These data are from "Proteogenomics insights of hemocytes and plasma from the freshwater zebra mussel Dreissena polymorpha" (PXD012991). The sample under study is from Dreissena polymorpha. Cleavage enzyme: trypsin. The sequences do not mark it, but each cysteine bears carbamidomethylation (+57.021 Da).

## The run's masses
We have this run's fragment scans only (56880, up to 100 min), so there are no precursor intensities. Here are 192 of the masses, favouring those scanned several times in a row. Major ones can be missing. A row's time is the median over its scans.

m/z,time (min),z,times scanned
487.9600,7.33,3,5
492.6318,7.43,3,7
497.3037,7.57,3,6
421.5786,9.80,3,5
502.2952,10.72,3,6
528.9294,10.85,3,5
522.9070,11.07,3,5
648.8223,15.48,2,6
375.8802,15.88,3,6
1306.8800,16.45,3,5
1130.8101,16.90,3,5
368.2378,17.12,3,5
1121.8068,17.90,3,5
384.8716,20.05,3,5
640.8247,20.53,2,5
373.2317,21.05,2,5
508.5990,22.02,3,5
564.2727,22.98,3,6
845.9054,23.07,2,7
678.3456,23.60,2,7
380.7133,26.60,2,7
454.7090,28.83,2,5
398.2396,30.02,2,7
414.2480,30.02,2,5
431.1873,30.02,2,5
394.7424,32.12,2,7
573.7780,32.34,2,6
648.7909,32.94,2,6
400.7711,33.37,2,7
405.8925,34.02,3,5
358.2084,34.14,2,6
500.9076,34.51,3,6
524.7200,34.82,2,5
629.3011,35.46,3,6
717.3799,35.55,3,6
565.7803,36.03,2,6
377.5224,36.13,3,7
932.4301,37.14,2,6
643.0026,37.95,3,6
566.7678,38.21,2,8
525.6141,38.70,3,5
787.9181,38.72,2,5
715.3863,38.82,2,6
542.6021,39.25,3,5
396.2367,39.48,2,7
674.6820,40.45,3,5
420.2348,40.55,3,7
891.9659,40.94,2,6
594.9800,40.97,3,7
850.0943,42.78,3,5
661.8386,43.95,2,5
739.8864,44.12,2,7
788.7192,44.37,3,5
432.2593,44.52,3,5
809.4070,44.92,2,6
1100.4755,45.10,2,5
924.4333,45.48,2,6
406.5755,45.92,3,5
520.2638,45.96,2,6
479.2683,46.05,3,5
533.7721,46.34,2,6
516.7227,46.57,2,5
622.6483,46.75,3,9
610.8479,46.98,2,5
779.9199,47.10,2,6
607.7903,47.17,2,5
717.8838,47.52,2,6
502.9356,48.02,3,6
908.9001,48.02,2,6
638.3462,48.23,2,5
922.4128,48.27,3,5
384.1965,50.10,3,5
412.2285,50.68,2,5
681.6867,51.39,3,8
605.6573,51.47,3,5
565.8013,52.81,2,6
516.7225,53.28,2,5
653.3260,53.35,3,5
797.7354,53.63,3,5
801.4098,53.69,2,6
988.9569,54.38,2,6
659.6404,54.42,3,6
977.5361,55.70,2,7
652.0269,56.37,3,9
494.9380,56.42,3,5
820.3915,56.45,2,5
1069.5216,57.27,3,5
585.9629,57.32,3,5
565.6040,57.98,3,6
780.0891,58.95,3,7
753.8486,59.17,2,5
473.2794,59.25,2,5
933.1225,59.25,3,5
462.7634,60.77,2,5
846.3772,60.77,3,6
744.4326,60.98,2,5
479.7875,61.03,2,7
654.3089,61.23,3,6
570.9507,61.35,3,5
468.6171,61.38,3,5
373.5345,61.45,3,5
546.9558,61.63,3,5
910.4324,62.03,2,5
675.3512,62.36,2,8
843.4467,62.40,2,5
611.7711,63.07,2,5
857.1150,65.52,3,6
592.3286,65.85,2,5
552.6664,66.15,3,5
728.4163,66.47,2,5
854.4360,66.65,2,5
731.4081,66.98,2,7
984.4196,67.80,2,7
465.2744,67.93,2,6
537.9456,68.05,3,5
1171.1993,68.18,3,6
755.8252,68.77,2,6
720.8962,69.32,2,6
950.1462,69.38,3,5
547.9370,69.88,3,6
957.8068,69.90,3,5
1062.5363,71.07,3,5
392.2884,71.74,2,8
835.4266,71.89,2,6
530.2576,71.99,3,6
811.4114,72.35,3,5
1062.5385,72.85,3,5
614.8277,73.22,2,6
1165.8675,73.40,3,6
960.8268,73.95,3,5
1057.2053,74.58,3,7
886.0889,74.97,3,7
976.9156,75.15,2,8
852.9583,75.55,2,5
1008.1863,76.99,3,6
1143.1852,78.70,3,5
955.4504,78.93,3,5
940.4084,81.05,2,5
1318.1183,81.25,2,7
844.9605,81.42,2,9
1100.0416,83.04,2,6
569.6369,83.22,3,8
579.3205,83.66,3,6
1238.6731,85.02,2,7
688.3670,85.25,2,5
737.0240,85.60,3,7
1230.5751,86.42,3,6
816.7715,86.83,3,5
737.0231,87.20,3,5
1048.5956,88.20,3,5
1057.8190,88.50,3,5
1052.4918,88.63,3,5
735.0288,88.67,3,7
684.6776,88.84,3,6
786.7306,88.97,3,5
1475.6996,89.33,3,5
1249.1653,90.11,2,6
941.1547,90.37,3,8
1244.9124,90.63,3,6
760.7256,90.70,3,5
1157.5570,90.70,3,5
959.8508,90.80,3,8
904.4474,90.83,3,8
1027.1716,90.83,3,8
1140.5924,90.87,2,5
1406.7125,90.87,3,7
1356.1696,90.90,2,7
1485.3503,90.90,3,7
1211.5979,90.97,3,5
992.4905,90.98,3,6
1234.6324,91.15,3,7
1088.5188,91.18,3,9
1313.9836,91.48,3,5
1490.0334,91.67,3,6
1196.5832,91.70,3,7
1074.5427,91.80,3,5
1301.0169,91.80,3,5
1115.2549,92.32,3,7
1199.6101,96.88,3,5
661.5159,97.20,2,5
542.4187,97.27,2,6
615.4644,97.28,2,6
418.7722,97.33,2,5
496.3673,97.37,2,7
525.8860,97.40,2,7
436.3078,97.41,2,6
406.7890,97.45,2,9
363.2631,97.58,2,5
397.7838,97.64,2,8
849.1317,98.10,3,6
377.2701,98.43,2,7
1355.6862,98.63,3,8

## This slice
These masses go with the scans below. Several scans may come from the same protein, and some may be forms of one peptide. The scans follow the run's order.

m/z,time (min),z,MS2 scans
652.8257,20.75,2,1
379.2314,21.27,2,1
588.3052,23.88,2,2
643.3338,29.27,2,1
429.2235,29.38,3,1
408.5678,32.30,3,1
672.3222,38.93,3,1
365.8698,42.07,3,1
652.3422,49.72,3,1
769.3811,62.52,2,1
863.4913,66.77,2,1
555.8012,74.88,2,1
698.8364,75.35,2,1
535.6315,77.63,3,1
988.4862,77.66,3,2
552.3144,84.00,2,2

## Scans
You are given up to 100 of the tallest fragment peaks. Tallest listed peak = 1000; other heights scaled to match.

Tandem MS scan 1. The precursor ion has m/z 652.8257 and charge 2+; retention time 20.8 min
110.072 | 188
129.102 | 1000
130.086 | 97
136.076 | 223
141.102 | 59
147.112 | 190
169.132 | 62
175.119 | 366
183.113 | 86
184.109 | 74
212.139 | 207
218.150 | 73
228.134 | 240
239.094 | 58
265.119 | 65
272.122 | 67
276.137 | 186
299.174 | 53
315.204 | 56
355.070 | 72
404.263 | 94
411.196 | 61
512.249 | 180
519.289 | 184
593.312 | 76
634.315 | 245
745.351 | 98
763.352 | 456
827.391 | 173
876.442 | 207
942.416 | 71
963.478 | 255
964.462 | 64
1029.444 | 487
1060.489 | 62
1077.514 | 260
Assigned peaks: 175.119 y1 | 228.134 b2 | 404.263 y3 | 411.196 b4-H2O | 519.289 y4 | 634.315 y5 | 745.351 y6-H2O | 763.352 y6 | 876.442 y7 | 963.478 y8 | 1060.489 y9-NH3 | 1077.514 y9
Suggested sequence: LNNSIEDDTKR (99%)
From: Uncharacterized protein (DPMN_147111, A0A9D4J315)
Likely also present: M[Oxidation]KSDSLDSYSR, 2+, precursor 652.79. Ions: 276.137 b2 | 512.249 y4 | 827.391 y7 | 942.416 y8 | 1029.444 y9

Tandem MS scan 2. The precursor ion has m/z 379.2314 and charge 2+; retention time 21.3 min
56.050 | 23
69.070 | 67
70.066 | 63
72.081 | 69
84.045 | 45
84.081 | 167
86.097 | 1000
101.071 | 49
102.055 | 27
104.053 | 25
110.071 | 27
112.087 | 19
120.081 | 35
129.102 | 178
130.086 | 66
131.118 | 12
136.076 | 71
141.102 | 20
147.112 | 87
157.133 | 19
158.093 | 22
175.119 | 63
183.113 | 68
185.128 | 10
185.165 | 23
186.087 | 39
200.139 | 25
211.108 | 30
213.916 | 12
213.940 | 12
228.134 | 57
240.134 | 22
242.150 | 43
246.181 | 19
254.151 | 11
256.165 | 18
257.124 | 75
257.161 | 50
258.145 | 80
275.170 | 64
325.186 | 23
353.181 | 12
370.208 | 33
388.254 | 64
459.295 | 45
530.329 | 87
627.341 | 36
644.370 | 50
Assigned peaks: 84.045 immonium Q-NH3 | 84.081 immonium K-NH3 | 86.097 immonium L/I | 101.071 immonium Q | 129.102 y1-H2O | 130.086 y1-NH3 | 147.112 y1 | 157.133 AL-CO internal | 158.093 NA-CO internal | 185.128 AL internal | 186.087 NA internal | 200.139 a2 | 211.108 b2-NH3 | 228.134 b2 | 242.150 LQ internal | 256.165 AAL internal | 257.124 NAA internal | 257.161 y2-H2O | 258.145 y2-NH3 | 275.170 y2 | 353.181 b4-NH3 | 370.208 b4 | 388.254 y3 | 459.295 y4 | 530.329 y5 | 627.341 y6-NH3 | 644.370 y6
Suggested sequence: INAALQK (99%)
From: Cytoplasmic FMR1-interacting protein (DPMN_115326, A0A9D4QTN1)

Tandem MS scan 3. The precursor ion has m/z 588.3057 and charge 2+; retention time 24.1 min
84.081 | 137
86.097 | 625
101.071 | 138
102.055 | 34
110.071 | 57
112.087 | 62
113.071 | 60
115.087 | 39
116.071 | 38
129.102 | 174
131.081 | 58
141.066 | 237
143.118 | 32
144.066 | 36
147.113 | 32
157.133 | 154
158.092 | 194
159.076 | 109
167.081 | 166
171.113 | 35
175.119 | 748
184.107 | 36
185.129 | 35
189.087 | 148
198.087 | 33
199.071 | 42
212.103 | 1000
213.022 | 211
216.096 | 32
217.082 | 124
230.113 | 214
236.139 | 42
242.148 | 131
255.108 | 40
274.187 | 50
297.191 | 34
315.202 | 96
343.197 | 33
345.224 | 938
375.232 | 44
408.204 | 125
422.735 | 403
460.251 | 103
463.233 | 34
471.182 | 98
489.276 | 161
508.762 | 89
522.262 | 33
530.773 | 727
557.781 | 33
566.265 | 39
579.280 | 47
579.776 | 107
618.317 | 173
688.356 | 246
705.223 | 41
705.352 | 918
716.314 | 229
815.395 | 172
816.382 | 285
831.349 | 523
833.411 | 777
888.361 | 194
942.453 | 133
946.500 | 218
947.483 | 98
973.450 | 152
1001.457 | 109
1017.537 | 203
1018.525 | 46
Assigned peaks: 86.097 immonium L/I | 101.071 immonium Q | 102.055 immonium E | 112.087 immonium R-NH3 | 131.081 a2 | 141.066 b2-H2O | 157.133 AL-CO internal | 158.092 y1-NH3 | 159.076 b2 | 175.119 y1 | 185.129 AL internal | 189.087 SE-CO internal | 198.087 QS-H2O internal | 199.071 SE-H2O internal | 212.103 b3-H2O | 216.096 QS internal | 217.082 SE internal | 230.113 b3 | 242.148 LQ internal | 274.187 y2 | 315.202 a4 | 343.197 b4 | 375.232 y3 | 408.204 y7-H2O++ | 489.276 y4 | 618.317 y5 | 705.352 y6 | 815.395 y7-H2O | 816.382 y7-NH3 | 833.411 y7 | 946.500 y8 | 1017.537 y9
Suggested sequence: GTALQSENTVR (99%)
From: Uncharacterized protein (DPMN_012818, A0A9D4S366)

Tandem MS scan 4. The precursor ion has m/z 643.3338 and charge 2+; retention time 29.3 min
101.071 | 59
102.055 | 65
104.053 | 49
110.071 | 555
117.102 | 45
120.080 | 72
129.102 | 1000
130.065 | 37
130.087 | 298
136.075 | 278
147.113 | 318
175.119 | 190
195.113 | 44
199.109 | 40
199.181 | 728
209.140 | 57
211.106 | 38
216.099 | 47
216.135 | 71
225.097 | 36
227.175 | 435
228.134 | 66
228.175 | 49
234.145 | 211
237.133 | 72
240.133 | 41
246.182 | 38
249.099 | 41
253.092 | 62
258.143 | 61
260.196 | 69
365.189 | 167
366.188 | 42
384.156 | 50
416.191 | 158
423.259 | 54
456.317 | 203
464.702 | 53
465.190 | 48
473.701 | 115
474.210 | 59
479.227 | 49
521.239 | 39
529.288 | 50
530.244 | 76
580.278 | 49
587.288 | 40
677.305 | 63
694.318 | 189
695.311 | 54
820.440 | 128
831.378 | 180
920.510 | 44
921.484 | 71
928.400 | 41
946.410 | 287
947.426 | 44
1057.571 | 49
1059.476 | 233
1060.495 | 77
Assigned peaks: 104.053 immonium M | 110.071 immonium H | 129.102 y1-H2O | 130.087 y1-NH3 | 147.113 y1 | 199.181 a2 | 216.099 NT internal | 216.135 y2-H2O | 225.097 DH-CO internal | 227.175 b2 | 234.145 y2 | 253.092 DH internal | 365.189 y3 | 416.191 y7++ | 464.702 y8-H2O++ | 465.190 y8-NH3++ | 473.701 y8++ | 479.227 y4 | 521.239 y9-H2O++ | 530.244 y9++ | 580.278 y5 | 677.305 y6-NH3 | 694.318 y6 | 831.378 y7 | 921.484 b8 | 928.400 y8-H2O | 946.410 y8 | 1059.476 y9
Suggested sequence: ILIDHNTNMSK (99%)
From: RRM domain-containing protein (DPMN_147545, A0A9D4IZE8)

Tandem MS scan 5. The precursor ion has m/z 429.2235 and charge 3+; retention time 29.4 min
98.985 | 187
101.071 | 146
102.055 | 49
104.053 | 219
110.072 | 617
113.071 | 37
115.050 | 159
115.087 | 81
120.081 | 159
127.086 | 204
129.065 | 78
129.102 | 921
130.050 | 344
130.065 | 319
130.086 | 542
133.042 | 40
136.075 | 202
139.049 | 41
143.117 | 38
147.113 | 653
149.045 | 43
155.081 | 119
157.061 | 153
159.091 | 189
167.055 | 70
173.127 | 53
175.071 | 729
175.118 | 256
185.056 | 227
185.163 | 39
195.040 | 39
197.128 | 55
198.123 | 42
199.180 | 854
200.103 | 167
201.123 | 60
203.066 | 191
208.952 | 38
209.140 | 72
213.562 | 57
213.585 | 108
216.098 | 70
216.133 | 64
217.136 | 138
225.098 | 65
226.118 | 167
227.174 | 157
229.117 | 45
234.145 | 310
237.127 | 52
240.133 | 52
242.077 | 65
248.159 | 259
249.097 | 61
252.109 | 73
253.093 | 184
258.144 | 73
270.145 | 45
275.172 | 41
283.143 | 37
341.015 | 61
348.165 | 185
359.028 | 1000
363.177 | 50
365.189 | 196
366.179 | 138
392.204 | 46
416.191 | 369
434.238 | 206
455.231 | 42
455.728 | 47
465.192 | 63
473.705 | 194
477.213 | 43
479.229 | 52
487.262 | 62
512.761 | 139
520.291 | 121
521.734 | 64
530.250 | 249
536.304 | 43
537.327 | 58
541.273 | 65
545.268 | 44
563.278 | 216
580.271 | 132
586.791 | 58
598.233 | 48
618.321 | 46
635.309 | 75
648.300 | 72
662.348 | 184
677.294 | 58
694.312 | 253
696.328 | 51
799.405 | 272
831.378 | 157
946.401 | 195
The same neutral mass as scan 4, in a different charge state and at about the same time. Shared peaks include that scan's y4, y5, y6, y7, y7++, y8, y8++ and y9++.
Assigned peaks: 104.053 immonium M | 110.072 immonium H | 129.102 y1-H2O | 130.086 y1-NH3 | 147.113 y1 | 199.180 a2 | 216.133 y2-H2O | 227.174 b2 | 234.145 y2 | 348.165 y3-NH3 | 365.189 y3 | 366.179 IDH internal | 416.191 y7++ | 465.192 y8-NH3++ | 473.705 y8++ | 479.229 y4 | 521.734 y9-NH3++ | 530.250 y9++ | 580.271 y5 | 586.791 y10++ | 677.294 y6-NH3 | 694.312 y6 | 831.378 y7 | 946.401 y8
Suggested sequence: ILIDHNTNMSK (99%)
From: RRM domain-containing protein (DPMN_147545, A0A9D4IZE8)

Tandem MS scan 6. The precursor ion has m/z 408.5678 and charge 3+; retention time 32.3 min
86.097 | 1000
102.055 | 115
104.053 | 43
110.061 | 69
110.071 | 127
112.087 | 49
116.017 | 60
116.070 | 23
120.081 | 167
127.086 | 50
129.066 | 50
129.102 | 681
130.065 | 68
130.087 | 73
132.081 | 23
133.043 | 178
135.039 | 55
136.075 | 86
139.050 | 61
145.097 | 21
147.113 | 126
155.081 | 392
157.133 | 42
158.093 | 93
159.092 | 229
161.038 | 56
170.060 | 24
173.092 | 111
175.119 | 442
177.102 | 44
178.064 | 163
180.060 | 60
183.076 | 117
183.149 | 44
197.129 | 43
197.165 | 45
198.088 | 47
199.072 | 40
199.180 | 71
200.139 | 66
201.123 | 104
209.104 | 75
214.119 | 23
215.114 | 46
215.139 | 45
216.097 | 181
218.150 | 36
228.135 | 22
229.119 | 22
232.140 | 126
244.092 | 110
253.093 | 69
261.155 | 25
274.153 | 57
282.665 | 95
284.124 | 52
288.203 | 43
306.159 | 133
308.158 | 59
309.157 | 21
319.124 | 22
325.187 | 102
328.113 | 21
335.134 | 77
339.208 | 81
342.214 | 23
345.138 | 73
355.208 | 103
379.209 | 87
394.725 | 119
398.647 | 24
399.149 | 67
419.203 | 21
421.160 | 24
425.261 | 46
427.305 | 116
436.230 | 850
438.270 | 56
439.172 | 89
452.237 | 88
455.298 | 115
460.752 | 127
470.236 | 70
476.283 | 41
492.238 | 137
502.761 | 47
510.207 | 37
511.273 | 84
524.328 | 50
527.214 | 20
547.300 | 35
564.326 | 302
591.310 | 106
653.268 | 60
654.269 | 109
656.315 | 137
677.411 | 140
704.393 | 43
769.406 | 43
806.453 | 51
Assigned peaks: 86.097 immonium L/I | 110.071 immonium H | 129.102 y1-H2O | 130.087 y1-NH3 | 147.113 y1 | 159.092 immonium W | 200.139 y2-H2O | 201.123 y2-NH3 | 218.150 y2 | 325.187 b3-NH3 | 342.214 b3 | 355.208 y3 | 427.305 a4 | 438.270 b4-NH3 | 439.172 WDH internal | 455.298 b4 | 470.236 y4 | 510.207 WDHA internal | 656.315 y5 | 769.406 y6
Suggested sequence: KVNIIWDHAK (99%)
From: RRM domain-containing protein (DPMN_147545, A0A9D4IZE8)
Likely also present: EATNELKGFGR, 3+, precursor 407.88. Ions: 175.119 y1 | 232.140 y2 | 379.209 y3 | 436.230 y4 | 564.326 y5 | 677.411 y6 | 806.453 y7

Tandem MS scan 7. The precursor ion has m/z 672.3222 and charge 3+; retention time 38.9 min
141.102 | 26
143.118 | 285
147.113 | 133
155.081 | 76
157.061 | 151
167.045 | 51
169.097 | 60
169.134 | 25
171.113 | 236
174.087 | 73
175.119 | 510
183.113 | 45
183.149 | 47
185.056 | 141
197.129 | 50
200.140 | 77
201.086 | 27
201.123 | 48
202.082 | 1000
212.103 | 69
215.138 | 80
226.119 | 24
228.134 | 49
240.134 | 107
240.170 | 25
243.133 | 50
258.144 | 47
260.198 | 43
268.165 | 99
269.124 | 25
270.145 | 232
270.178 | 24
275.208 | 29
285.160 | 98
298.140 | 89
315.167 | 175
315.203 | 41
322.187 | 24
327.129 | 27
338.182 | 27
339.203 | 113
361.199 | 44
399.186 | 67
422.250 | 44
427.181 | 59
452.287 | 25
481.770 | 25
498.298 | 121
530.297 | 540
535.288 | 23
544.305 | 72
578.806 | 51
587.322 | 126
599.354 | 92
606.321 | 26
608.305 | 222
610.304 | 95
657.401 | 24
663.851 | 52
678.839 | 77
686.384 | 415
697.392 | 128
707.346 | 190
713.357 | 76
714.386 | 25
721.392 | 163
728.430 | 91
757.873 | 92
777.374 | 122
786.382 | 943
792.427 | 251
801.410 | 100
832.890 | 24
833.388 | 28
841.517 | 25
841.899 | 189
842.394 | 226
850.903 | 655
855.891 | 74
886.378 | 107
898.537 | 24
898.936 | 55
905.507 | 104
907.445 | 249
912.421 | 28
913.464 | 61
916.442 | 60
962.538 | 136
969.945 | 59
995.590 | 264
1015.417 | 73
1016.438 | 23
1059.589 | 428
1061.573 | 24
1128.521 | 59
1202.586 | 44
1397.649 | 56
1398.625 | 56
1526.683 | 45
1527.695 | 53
Assigned peaks: 169.134 PV-CO internal | 174.087 a2 | 175.119 y1 | 185.056 b2-NH3 | 197.129 PV internal | 200.140 NL-CO internal | 202.082 b2 | 215.138 LE-CO internal | 228.134 NL internal | 243.133 LE internal | 298.140 b3-NH3 | 315.167 b3 | 399.186 DSPV internal | 427.181 b4-NH3 | 599.354 y5 | 610.304 y10++ | 678.839 y11++ | 686.384 y6 | 707.346 y12++ | 757.873 y13++ | 777.374 y14-H2O++ | 786.382 y14++ | 801.410 y7 | 841.899 y15-H2O++ | 842.394 y15-NH3++ | 850.903 y15++ | 898.936 y16-NH3++ | 907.445 y16++ | 912.421 b17-NH3++ | 916.442 y8 | 1202.586 y10-NH3
Suggested sequence: SNLEGTGHFRDDSPVLDR (99%)
From: NTR domain-containing protein (DPMN_128611, A0A9D4JWL6)

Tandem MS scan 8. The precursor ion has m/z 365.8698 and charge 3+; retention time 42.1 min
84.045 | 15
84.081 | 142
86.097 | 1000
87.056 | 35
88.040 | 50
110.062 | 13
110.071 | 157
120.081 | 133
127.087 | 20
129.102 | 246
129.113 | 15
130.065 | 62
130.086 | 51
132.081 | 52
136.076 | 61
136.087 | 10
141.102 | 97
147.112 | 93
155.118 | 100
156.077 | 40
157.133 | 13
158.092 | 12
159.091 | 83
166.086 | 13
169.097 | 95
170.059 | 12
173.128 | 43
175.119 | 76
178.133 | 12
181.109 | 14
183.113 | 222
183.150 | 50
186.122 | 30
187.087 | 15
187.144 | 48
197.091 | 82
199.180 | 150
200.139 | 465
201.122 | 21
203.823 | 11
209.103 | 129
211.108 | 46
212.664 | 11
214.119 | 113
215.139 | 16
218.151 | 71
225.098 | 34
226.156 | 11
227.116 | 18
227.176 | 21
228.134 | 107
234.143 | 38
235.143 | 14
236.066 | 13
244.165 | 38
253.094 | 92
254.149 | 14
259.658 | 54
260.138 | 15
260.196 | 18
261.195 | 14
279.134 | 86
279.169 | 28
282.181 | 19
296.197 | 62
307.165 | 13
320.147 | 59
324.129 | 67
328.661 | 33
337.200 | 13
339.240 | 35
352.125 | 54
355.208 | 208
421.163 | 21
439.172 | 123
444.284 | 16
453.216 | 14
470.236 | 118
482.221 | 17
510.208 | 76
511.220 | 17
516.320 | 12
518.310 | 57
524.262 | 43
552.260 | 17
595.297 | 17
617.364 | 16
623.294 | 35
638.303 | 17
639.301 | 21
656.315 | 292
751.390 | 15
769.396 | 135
Against scan 6, the neutral mass is about 128.09 Da lighter. Recurring here: that scan's y1, y2, y3, y4, y5 and y6. Shifted by that mass: scan 6's b3 to 214.119 (b2 here).
Assigned peaks: 84.081 immonium K-NH3 | 86.097 immonium L/I | 87.056 immonium N | 88.040 immonium D | 110.071 immonium H | 129.102 y1-H2O | 130.086 y1-NH3 | 147.112 y1 | 159.091 immonium W | 181.109 HA-CO internal | 186.122 a2 | 197.091 b2-NH3 | 199.180 II-CO internal | 200.139 y2-H2O | 201.122 y2-NH3 | 209.103 HA internal | 214.119 b2 | 218.151 y2 | 225.098 DH-CO internal | 227.176 II internal | 228.134 NI internal | 253.094 DH internal | 320.147 y5-NH3++ | 324.129 DHA internal | 328.661 y5++ | 337.200 y3-H2O | 355.208 y3 | 439.172 WDH internal | 470.236 y4 | 510.208 WDHA internal | 552.260 IWDH internal | 638.303 y5-H2O | 656.315 y5 | 751.390 y6-H2O | 769.396 y6
Suggested sequence: VNIIWDHAK (99%)
From: RRM domain-containing protein (DPMN_147545, A0A9D4IZE8)

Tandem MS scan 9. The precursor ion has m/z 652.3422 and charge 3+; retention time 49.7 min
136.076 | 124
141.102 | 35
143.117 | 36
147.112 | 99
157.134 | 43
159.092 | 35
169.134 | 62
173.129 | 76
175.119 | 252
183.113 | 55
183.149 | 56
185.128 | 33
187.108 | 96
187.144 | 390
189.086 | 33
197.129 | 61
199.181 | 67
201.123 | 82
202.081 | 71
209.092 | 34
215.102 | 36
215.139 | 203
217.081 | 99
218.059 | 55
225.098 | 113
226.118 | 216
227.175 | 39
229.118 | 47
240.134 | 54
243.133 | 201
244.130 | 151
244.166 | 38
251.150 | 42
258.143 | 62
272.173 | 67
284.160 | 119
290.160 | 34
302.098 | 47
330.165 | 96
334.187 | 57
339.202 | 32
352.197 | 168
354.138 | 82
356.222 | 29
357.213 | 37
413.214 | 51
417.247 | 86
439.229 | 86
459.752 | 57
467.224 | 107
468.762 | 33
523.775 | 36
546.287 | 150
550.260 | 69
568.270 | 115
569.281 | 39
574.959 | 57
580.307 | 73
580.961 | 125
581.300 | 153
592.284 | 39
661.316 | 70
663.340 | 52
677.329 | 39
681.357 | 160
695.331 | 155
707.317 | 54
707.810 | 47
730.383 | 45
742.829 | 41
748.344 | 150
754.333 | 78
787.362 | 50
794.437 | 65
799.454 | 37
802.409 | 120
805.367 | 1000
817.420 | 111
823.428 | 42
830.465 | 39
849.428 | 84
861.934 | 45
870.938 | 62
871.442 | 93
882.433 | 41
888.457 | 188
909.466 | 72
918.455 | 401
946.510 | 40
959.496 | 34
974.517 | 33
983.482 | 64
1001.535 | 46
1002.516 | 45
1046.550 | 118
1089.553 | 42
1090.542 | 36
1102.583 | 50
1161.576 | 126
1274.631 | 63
Assigned peaks: 175.119 y1 | 187.144 a2 | 189.086 SE-CO internal | 197.129 b2-H2O | 199.181 II-CO internal | 201.123 ID-CO internal | 215.139 b2 | 217.081 SE internal | 225.098 HS internal | 227.175 II internal | 229.118 ID internal | 240.134 IGS-H2O internal | 243.133 EI internal | 244.130 DK internal | 251.150 IH internal | 258.143 IGS internal | 330.165 SEI internal | 334.187 b3-H2O | 352.197 b3 | 354.138 HSE internal | 357.213 IDK internal | 417.247 y3 | 439.229 b4 | 467.224 IHSE internal | 523.775 y9++ | 546.287 y4 | 550.260 b5-H2O | 568.270 b5 | 580.961 y15+++ | 581.300 y10++ | 661.316 y5 | 663.340 b6-H2O | 681.357 b6 | 748.344 y6 | 787.362 y7-H2O | 794.437 b7 | 802.409 y14++ | 805.367 y7 | 817.420 b15-H2O++ | 861.934 y15-H2O++ | 870.938 y15++ | 871.442 y15++ isotope | 882.433 b16-NH3++ | 909.466 b8 | 918.455 y8 | 1046.550 y9 | 1161.576 y10
Suggested sequence: TIHSEIIDKIGSDEIER (99%)
From: Uncharacterized protein (DPMN_012818, A0A9D4S366)

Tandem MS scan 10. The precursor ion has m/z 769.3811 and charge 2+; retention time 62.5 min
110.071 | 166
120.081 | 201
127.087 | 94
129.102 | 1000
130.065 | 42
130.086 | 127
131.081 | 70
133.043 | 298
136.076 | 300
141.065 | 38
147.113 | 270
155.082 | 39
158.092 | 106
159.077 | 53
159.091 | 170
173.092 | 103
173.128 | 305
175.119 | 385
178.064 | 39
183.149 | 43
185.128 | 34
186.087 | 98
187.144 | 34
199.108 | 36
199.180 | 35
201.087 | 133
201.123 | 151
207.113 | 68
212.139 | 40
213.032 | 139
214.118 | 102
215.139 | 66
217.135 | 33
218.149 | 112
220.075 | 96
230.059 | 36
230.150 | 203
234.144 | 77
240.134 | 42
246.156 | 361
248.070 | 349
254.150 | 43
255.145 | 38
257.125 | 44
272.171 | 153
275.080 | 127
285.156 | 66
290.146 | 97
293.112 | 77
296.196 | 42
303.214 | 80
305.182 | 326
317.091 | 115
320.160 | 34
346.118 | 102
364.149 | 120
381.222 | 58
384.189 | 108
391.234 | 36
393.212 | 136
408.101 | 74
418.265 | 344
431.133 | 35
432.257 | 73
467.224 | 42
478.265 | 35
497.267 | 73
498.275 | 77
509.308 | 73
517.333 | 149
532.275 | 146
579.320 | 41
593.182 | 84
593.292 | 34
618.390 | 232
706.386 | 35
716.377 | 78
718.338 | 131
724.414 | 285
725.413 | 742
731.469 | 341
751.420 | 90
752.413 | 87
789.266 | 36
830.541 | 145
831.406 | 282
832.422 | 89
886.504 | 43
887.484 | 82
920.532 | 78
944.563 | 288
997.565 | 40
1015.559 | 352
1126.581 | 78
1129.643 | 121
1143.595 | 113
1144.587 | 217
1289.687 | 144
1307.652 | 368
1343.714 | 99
Assigned peaks: 129.102 y1-H2O | 130.086 y1-NH3 | 133.043 immonium C(cam) | 147.113 y1 | 201.123 y2-NH3 | 218.149 y2 | 220.075 a2 | 230.059 b2-H2O | 248.070 b2 | 285.156 ANV internal | 305.182 y3 | 346.118 CNA internal | 408.101 b3 | 418.265 y4 | 517.333 y5 | 593.182 b5 | 618.390 y6 | 731.469 y7 | 789.266 b7-NH3 | 830.541 y8 | 944.563 y9 | 1129.643 y11 | 1289.687 y12
Suggested sequence: SCCNANVLTVLSAK as its M+1 isotope (99%)
From: Uncharacterized protein (DPMN_012818, A0A9D4S366)

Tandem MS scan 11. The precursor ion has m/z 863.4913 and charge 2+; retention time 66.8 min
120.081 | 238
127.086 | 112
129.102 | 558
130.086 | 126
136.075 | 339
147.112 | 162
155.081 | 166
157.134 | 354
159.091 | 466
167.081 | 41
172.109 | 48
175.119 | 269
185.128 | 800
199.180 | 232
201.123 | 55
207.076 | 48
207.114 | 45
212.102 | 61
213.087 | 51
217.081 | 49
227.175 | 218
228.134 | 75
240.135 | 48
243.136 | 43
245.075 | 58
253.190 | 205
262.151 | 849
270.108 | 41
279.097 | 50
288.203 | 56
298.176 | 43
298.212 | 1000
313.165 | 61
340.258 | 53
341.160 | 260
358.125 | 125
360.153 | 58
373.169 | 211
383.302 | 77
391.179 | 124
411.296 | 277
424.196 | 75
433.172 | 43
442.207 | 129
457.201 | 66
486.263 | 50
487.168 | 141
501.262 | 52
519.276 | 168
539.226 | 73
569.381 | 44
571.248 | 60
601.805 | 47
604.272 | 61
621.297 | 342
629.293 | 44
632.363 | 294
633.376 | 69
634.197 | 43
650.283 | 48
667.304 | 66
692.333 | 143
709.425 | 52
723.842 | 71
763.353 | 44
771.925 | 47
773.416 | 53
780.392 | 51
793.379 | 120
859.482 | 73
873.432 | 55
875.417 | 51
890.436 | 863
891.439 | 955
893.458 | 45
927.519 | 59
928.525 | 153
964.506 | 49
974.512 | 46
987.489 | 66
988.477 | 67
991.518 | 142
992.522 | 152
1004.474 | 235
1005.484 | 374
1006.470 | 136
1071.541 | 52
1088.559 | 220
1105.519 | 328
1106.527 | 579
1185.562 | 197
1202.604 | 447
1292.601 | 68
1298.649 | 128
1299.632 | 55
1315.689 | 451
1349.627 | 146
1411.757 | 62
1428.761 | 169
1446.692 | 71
Assigned peaks: 129.102 y1-H2O | 130.086 y1-NH3 | 147.112 y1 | 157.134 a2 | 185.128 b2 | 298.212 b3 | 340.258 LLL internal | 373.169 y3-H2O | 383.302 a4 | 391.179 y3 | 411.296 b4 | 457.201 LNNN[Deamidated] internal | 501.262 y4-H2O | 519.276 y4 | 601.805 y10++ | 632.363 y5 | 859.482 y7 | 964.506 b9-NH3 | 974.512 y8 | 1071.541 y9-NH3 | 1088.559 y9 | 1185.562 y10-NH3 | 1202.604 y10 | 1298.649 y11-NH3 | 1315.689 y11 | 1411.757 y12-NH3 | 1428.761 y12
Suggested sequence: ALLLLNNN[Deamidated]NILKEDK (85%) / ALLLLNNNN[Deamidated]ILKEDK (10%)
These differ only in where the modification sits.
From: NTR domain-containing protein (DPMN_128611, A0A9D4JWL6)

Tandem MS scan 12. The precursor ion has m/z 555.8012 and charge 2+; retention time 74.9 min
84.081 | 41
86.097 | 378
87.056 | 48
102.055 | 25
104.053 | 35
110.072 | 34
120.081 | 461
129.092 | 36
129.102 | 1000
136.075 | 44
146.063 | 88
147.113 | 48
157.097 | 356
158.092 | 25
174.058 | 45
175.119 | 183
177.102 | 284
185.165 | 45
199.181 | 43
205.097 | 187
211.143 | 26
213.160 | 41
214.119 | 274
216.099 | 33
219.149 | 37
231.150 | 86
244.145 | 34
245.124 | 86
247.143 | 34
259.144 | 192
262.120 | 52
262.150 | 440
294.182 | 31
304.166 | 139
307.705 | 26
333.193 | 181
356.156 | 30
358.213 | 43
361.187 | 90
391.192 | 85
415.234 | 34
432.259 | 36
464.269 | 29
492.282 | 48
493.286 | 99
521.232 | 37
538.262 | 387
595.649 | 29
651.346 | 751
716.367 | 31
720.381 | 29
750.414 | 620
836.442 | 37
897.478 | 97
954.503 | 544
Assigned peaks: 86.097 immonium L/I | 102.055 immonium E | 120.081 immonium F | 129.102 a2 | 157.097 b2 | 158.092 y1-NH3 | 175.119 y1 | 177.102 GF-CO internal | 185.165 VL-CO internal | 205.097 GF internal | 213.160 VL internal | 214.119 b3 | 219.149 FV-CO internal | 245.124 y2-NH3 | 247.143 FV internal | 262.150 y2 | 304.166 VGF internal | 333.193 a4 | 361.187 b4 | 391.192 y3 | 521.232 y4-NH3 | 538.262 y4 | 651.346 y5 | 750.414 y6 | 897.478 y7 | 954.503 y8
Suggested sequence: GVGFVLFESR (99%)
From: RRM domain-containing protein (DPMN_147545, A0A9D4IZE8)

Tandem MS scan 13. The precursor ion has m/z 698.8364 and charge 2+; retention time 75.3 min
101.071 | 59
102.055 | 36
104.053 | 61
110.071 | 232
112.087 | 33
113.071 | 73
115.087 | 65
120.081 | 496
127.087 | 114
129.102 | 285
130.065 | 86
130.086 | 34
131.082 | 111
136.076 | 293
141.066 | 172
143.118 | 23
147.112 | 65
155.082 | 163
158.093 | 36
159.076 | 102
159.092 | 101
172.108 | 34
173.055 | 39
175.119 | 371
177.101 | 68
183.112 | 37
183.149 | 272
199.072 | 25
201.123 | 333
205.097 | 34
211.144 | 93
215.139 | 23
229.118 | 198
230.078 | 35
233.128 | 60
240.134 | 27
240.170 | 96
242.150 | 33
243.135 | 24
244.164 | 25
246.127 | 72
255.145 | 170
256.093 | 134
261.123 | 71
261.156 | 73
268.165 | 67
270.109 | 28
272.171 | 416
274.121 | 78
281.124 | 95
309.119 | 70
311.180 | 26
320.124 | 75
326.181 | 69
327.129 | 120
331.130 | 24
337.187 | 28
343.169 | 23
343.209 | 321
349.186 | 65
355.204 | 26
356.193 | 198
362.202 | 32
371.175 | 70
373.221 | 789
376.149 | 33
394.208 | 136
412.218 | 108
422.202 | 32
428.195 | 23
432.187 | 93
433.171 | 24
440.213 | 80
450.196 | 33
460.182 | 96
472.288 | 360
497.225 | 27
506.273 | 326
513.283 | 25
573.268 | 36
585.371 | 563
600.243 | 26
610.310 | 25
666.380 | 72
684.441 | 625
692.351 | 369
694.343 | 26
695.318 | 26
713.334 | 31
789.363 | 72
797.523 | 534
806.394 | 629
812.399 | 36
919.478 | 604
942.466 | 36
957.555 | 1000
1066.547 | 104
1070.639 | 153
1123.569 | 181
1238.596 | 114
Assigned peaks: 112.087 immonium R-NH3 | 120.081 immonium F | 131.082 a2 | 136.076 immonium Y | 141.066 b2-H2O | 158.093 y1-NH3 | 159.076 b2 | 159.092 immonium W | 175.119 y1 | 255.145 y2-NH3 | 256.093 b3-H2O | 272.171 y2 | 320.124 DGF internal | 326.181 y3-NH3 | 343.209 y3 | 460.182 b5-H2O | 506.273 y4 | 573.268 b6-H2O | 692.351 y5 | 789.363 y6-NH3 | 806.394 y6 | 919.478 y7 | 1066.547 y8 | 1123.569 y9 | 1238.596 y10
Suggested sequence: GTDGFLNWYAPR (99%)
From: Uncharacterized protein (DPMN_012818, A0A9D4S366)

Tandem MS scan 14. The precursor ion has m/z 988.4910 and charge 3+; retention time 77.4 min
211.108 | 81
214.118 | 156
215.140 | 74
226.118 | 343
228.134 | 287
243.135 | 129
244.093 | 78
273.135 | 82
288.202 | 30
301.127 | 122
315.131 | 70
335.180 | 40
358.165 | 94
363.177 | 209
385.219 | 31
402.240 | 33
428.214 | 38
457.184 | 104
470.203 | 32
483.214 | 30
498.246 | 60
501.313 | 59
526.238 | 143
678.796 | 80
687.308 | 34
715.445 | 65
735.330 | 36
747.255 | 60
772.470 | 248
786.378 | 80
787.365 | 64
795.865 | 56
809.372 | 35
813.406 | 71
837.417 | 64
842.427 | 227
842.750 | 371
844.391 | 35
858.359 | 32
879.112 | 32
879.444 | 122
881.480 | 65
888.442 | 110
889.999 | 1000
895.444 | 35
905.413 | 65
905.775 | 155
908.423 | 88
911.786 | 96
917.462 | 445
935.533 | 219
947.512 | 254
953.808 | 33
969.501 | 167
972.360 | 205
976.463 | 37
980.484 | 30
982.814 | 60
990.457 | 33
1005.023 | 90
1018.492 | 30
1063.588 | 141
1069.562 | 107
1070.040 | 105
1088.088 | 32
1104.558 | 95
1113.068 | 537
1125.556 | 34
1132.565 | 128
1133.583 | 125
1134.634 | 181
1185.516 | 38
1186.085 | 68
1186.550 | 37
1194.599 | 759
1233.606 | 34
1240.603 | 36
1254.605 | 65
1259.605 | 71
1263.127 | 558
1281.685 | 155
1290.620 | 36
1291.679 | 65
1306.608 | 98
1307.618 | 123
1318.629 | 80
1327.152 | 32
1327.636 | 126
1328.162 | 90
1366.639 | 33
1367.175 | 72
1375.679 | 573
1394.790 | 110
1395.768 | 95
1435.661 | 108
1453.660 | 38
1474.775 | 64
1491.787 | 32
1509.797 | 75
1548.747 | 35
Assigned peaks: 214.118 b2 | 215.140 TI internal | 226.118 PQ internal | 228.134 VQ internal | 273.135 HY-CO internal | 301.127 HY internal | 363.177 PQH internal | 385.219 y3-NH3 | 402.240 y3 | 501.313 y4 | 526.238 PQHY internal | 715.445 y6 | 772.470 y7 | 809.372 b7-NH3 | 881.480 y15-NH3++ | 889.999 y15++ | 935.533 y8 | 947.512 y16++ | 982.814 precursor-NH3+++ | 1005.023 y17++ | 1063.588 y9 | 1069.562 y18++ | 1104.558 y19-NH3++ | 1113.068 y19++ | 1134.634 y10 | 1186.085 y20-NH3++ | 1194.599 y20++ | 1254.605 y21-NH3++ | 1263.127 y21++ | 1281.685 y11 | 1318.629 y22-NH3++ | 1327.152 y22++ | 1367.175 y23-NH3++ | 1375.679 y23++ | 1394.790 y12 | 1491.787 y13-H2O | 1509.797 y13
Suggested sequence: NVPQHYSEDDLRDIFAQYGTIVQVR (99%)
From: RRM domain-containing protein (DPMN_147545, A0A9D4IZE8)

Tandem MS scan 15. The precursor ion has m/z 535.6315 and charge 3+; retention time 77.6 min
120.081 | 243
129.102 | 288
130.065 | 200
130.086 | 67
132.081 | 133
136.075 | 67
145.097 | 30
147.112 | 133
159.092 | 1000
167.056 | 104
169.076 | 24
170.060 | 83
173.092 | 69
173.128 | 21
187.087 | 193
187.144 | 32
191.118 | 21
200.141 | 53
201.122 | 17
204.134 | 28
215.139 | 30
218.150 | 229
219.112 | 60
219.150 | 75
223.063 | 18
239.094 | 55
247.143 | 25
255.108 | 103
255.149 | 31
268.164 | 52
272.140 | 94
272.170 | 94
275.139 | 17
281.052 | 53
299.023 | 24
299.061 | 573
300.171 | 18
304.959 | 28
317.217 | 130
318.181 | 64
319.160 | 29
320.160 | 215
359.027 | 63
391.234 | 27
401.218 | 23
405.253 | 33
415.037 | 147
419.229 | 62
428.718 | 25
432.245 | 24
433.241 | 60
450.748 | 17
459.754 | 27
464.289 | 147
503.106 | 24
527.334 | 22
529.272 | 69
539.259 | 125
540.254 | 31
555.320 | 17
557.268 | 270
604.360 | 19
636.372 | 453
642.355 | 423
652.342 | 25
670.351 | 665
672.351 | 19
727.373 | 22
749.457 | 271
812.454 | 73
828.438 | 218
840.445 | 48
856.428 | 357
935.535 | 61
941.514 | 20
Assigned peaks: 120.081 immonium F | 129.102 y1-H2O | 130.086 y1-NH3 | 145.097 TA-CO internal | 147.112 y1 | 159.092 immonium W | 173.092 TA internal | 187.144 LT-CO internal | 191.118 AF-CO internal | 200.141 y2-H2O | 201.122 y2-NH3 | 215.139 LT internal | 218.150 y2 | 219.112 AF internal | 219.150 FV-CO internal | 247.143 FV internal | 255.108 b2-NH3 | 268.164 y5++ | 272.140 b2 | 300.171 LW internal | 317.217 y3 | 318.181 AFV internal | 320.160 TAF internal | 401.218 WLT internal | 419.229 TAFV internal | 428.718 b7++ | 459.754 y8-NH3++ | 464.289 y4 | 529.272 a5 | 539.259 b5-H2O | 557.268 b5 | 636.372 y6 | 642.355 a6 | 652.342 b6-H2O | 670.351 b6 | 749.457 y7 | 828.438 a7 | 856.428 b7 | 935.535 y8
Suggested sequence: DRPTSLWLTAFVAK (90%)

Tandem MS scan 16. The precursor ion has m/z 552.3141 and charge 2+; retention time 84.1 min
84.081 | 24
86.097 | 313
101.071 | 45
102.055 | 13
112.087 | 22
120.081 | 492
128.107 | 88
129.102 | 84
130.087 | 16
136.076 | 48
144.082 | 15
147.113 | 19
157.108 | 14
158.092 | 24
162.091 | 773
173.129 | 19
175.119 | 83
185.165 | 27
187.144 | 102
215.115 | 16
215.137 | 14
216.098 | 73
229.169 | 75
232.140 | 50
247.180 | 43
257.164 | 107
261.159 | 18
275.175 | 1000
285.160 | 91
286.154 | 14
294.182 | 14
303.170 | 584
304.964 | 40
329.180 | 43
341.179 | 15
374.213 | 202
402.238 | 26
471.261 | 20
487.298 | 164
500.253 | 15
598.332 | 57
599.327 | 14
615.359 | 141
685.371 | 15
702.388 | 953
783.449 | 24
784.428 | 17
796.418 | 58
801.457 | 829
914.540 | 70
Assigned peaks: no ion series assigned
Suggested sequence: no confident match

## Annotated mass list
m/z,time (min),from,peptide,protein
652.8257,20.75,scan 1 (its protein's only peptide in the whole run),LNNSIEDDTKR,Uncharacterized protein (A0A9D4J315) (rests on one peptide)
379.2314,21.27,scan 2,INAALQK,Cytoplasmic FMR1-interacting protein (A0A9D4QTN1)
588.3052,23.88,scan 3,GTALQSENTVR,Uncharacterized protein (A0A9D4S366)
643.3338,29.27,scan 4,ILIDHNTNMSK,RRM domain-containing protein (A0A9D4IZE8)
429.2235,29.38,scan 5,ILIDHNTNMSK,RRM domain-containing protein (A0A9D4IZE8)
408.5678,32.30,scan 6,KVNIIWDHAK,RRM domain-containing protein (A0A9D4IZE8)
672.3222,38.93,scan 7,SNLEGTGHFRDDSPVLDR,NTR domain-containing protein (A0A9D4JWL6)
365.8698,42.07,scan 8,VNIIWDHAK,RRM domain-containing protein (A0A9D4IZE8)
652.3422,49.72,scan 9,TIHSEIIDKIGSDEIER,Uncharacterized protein (A0A9D4S366)
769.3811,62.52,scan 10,SCCNANVLTVLSAK as its M+1 isotope,Uncharacterized protein (A0A9D4S366)
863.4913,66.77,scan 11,ALLLLNNN[Deamidated]NILKEDK (site uncertain),NTR domain-containing protein (A0A9D4JWL6)
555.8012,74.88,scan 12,GVGFVLFESR,RRM domain-containing protein (A0A9D4IZE8)
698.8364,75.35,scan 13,GTDGFLNWYAPR,Uncharacterized protein (A0A9D4S366)
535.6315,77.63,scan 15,DRPTSLWLTAFVAK,-
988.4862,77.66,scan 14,NVPQHYSEDDLRDIFAQYGTIVQVR,RRM domain-containing protein (A0A9D4IZE8)
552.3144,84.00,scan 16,unassigned,-

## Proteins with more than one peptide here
- Scans 3, 9, 10 and 13: 4 peptides of Uncharacterized protein (DPMN_012818, A0A9D4S366). These scans cover residues 142-152, 350-363, 653-669 and 701-712 of its 943 residues.
- Scans 4, 5, 6, 8, 12 and 14: 5 peptides of RRM domain-containing protein (DPMN_147545, A0A9D4IZE8). These scans cover residues 102-147 and 317-326 of its 369 residues.
- Scans 7 and 11: 2 peptides of NTR domain-containing protein (DPMN_128611, A0A9D4JWL6). These scans cover residues 59-73 and 607-624 of its 1228 residues.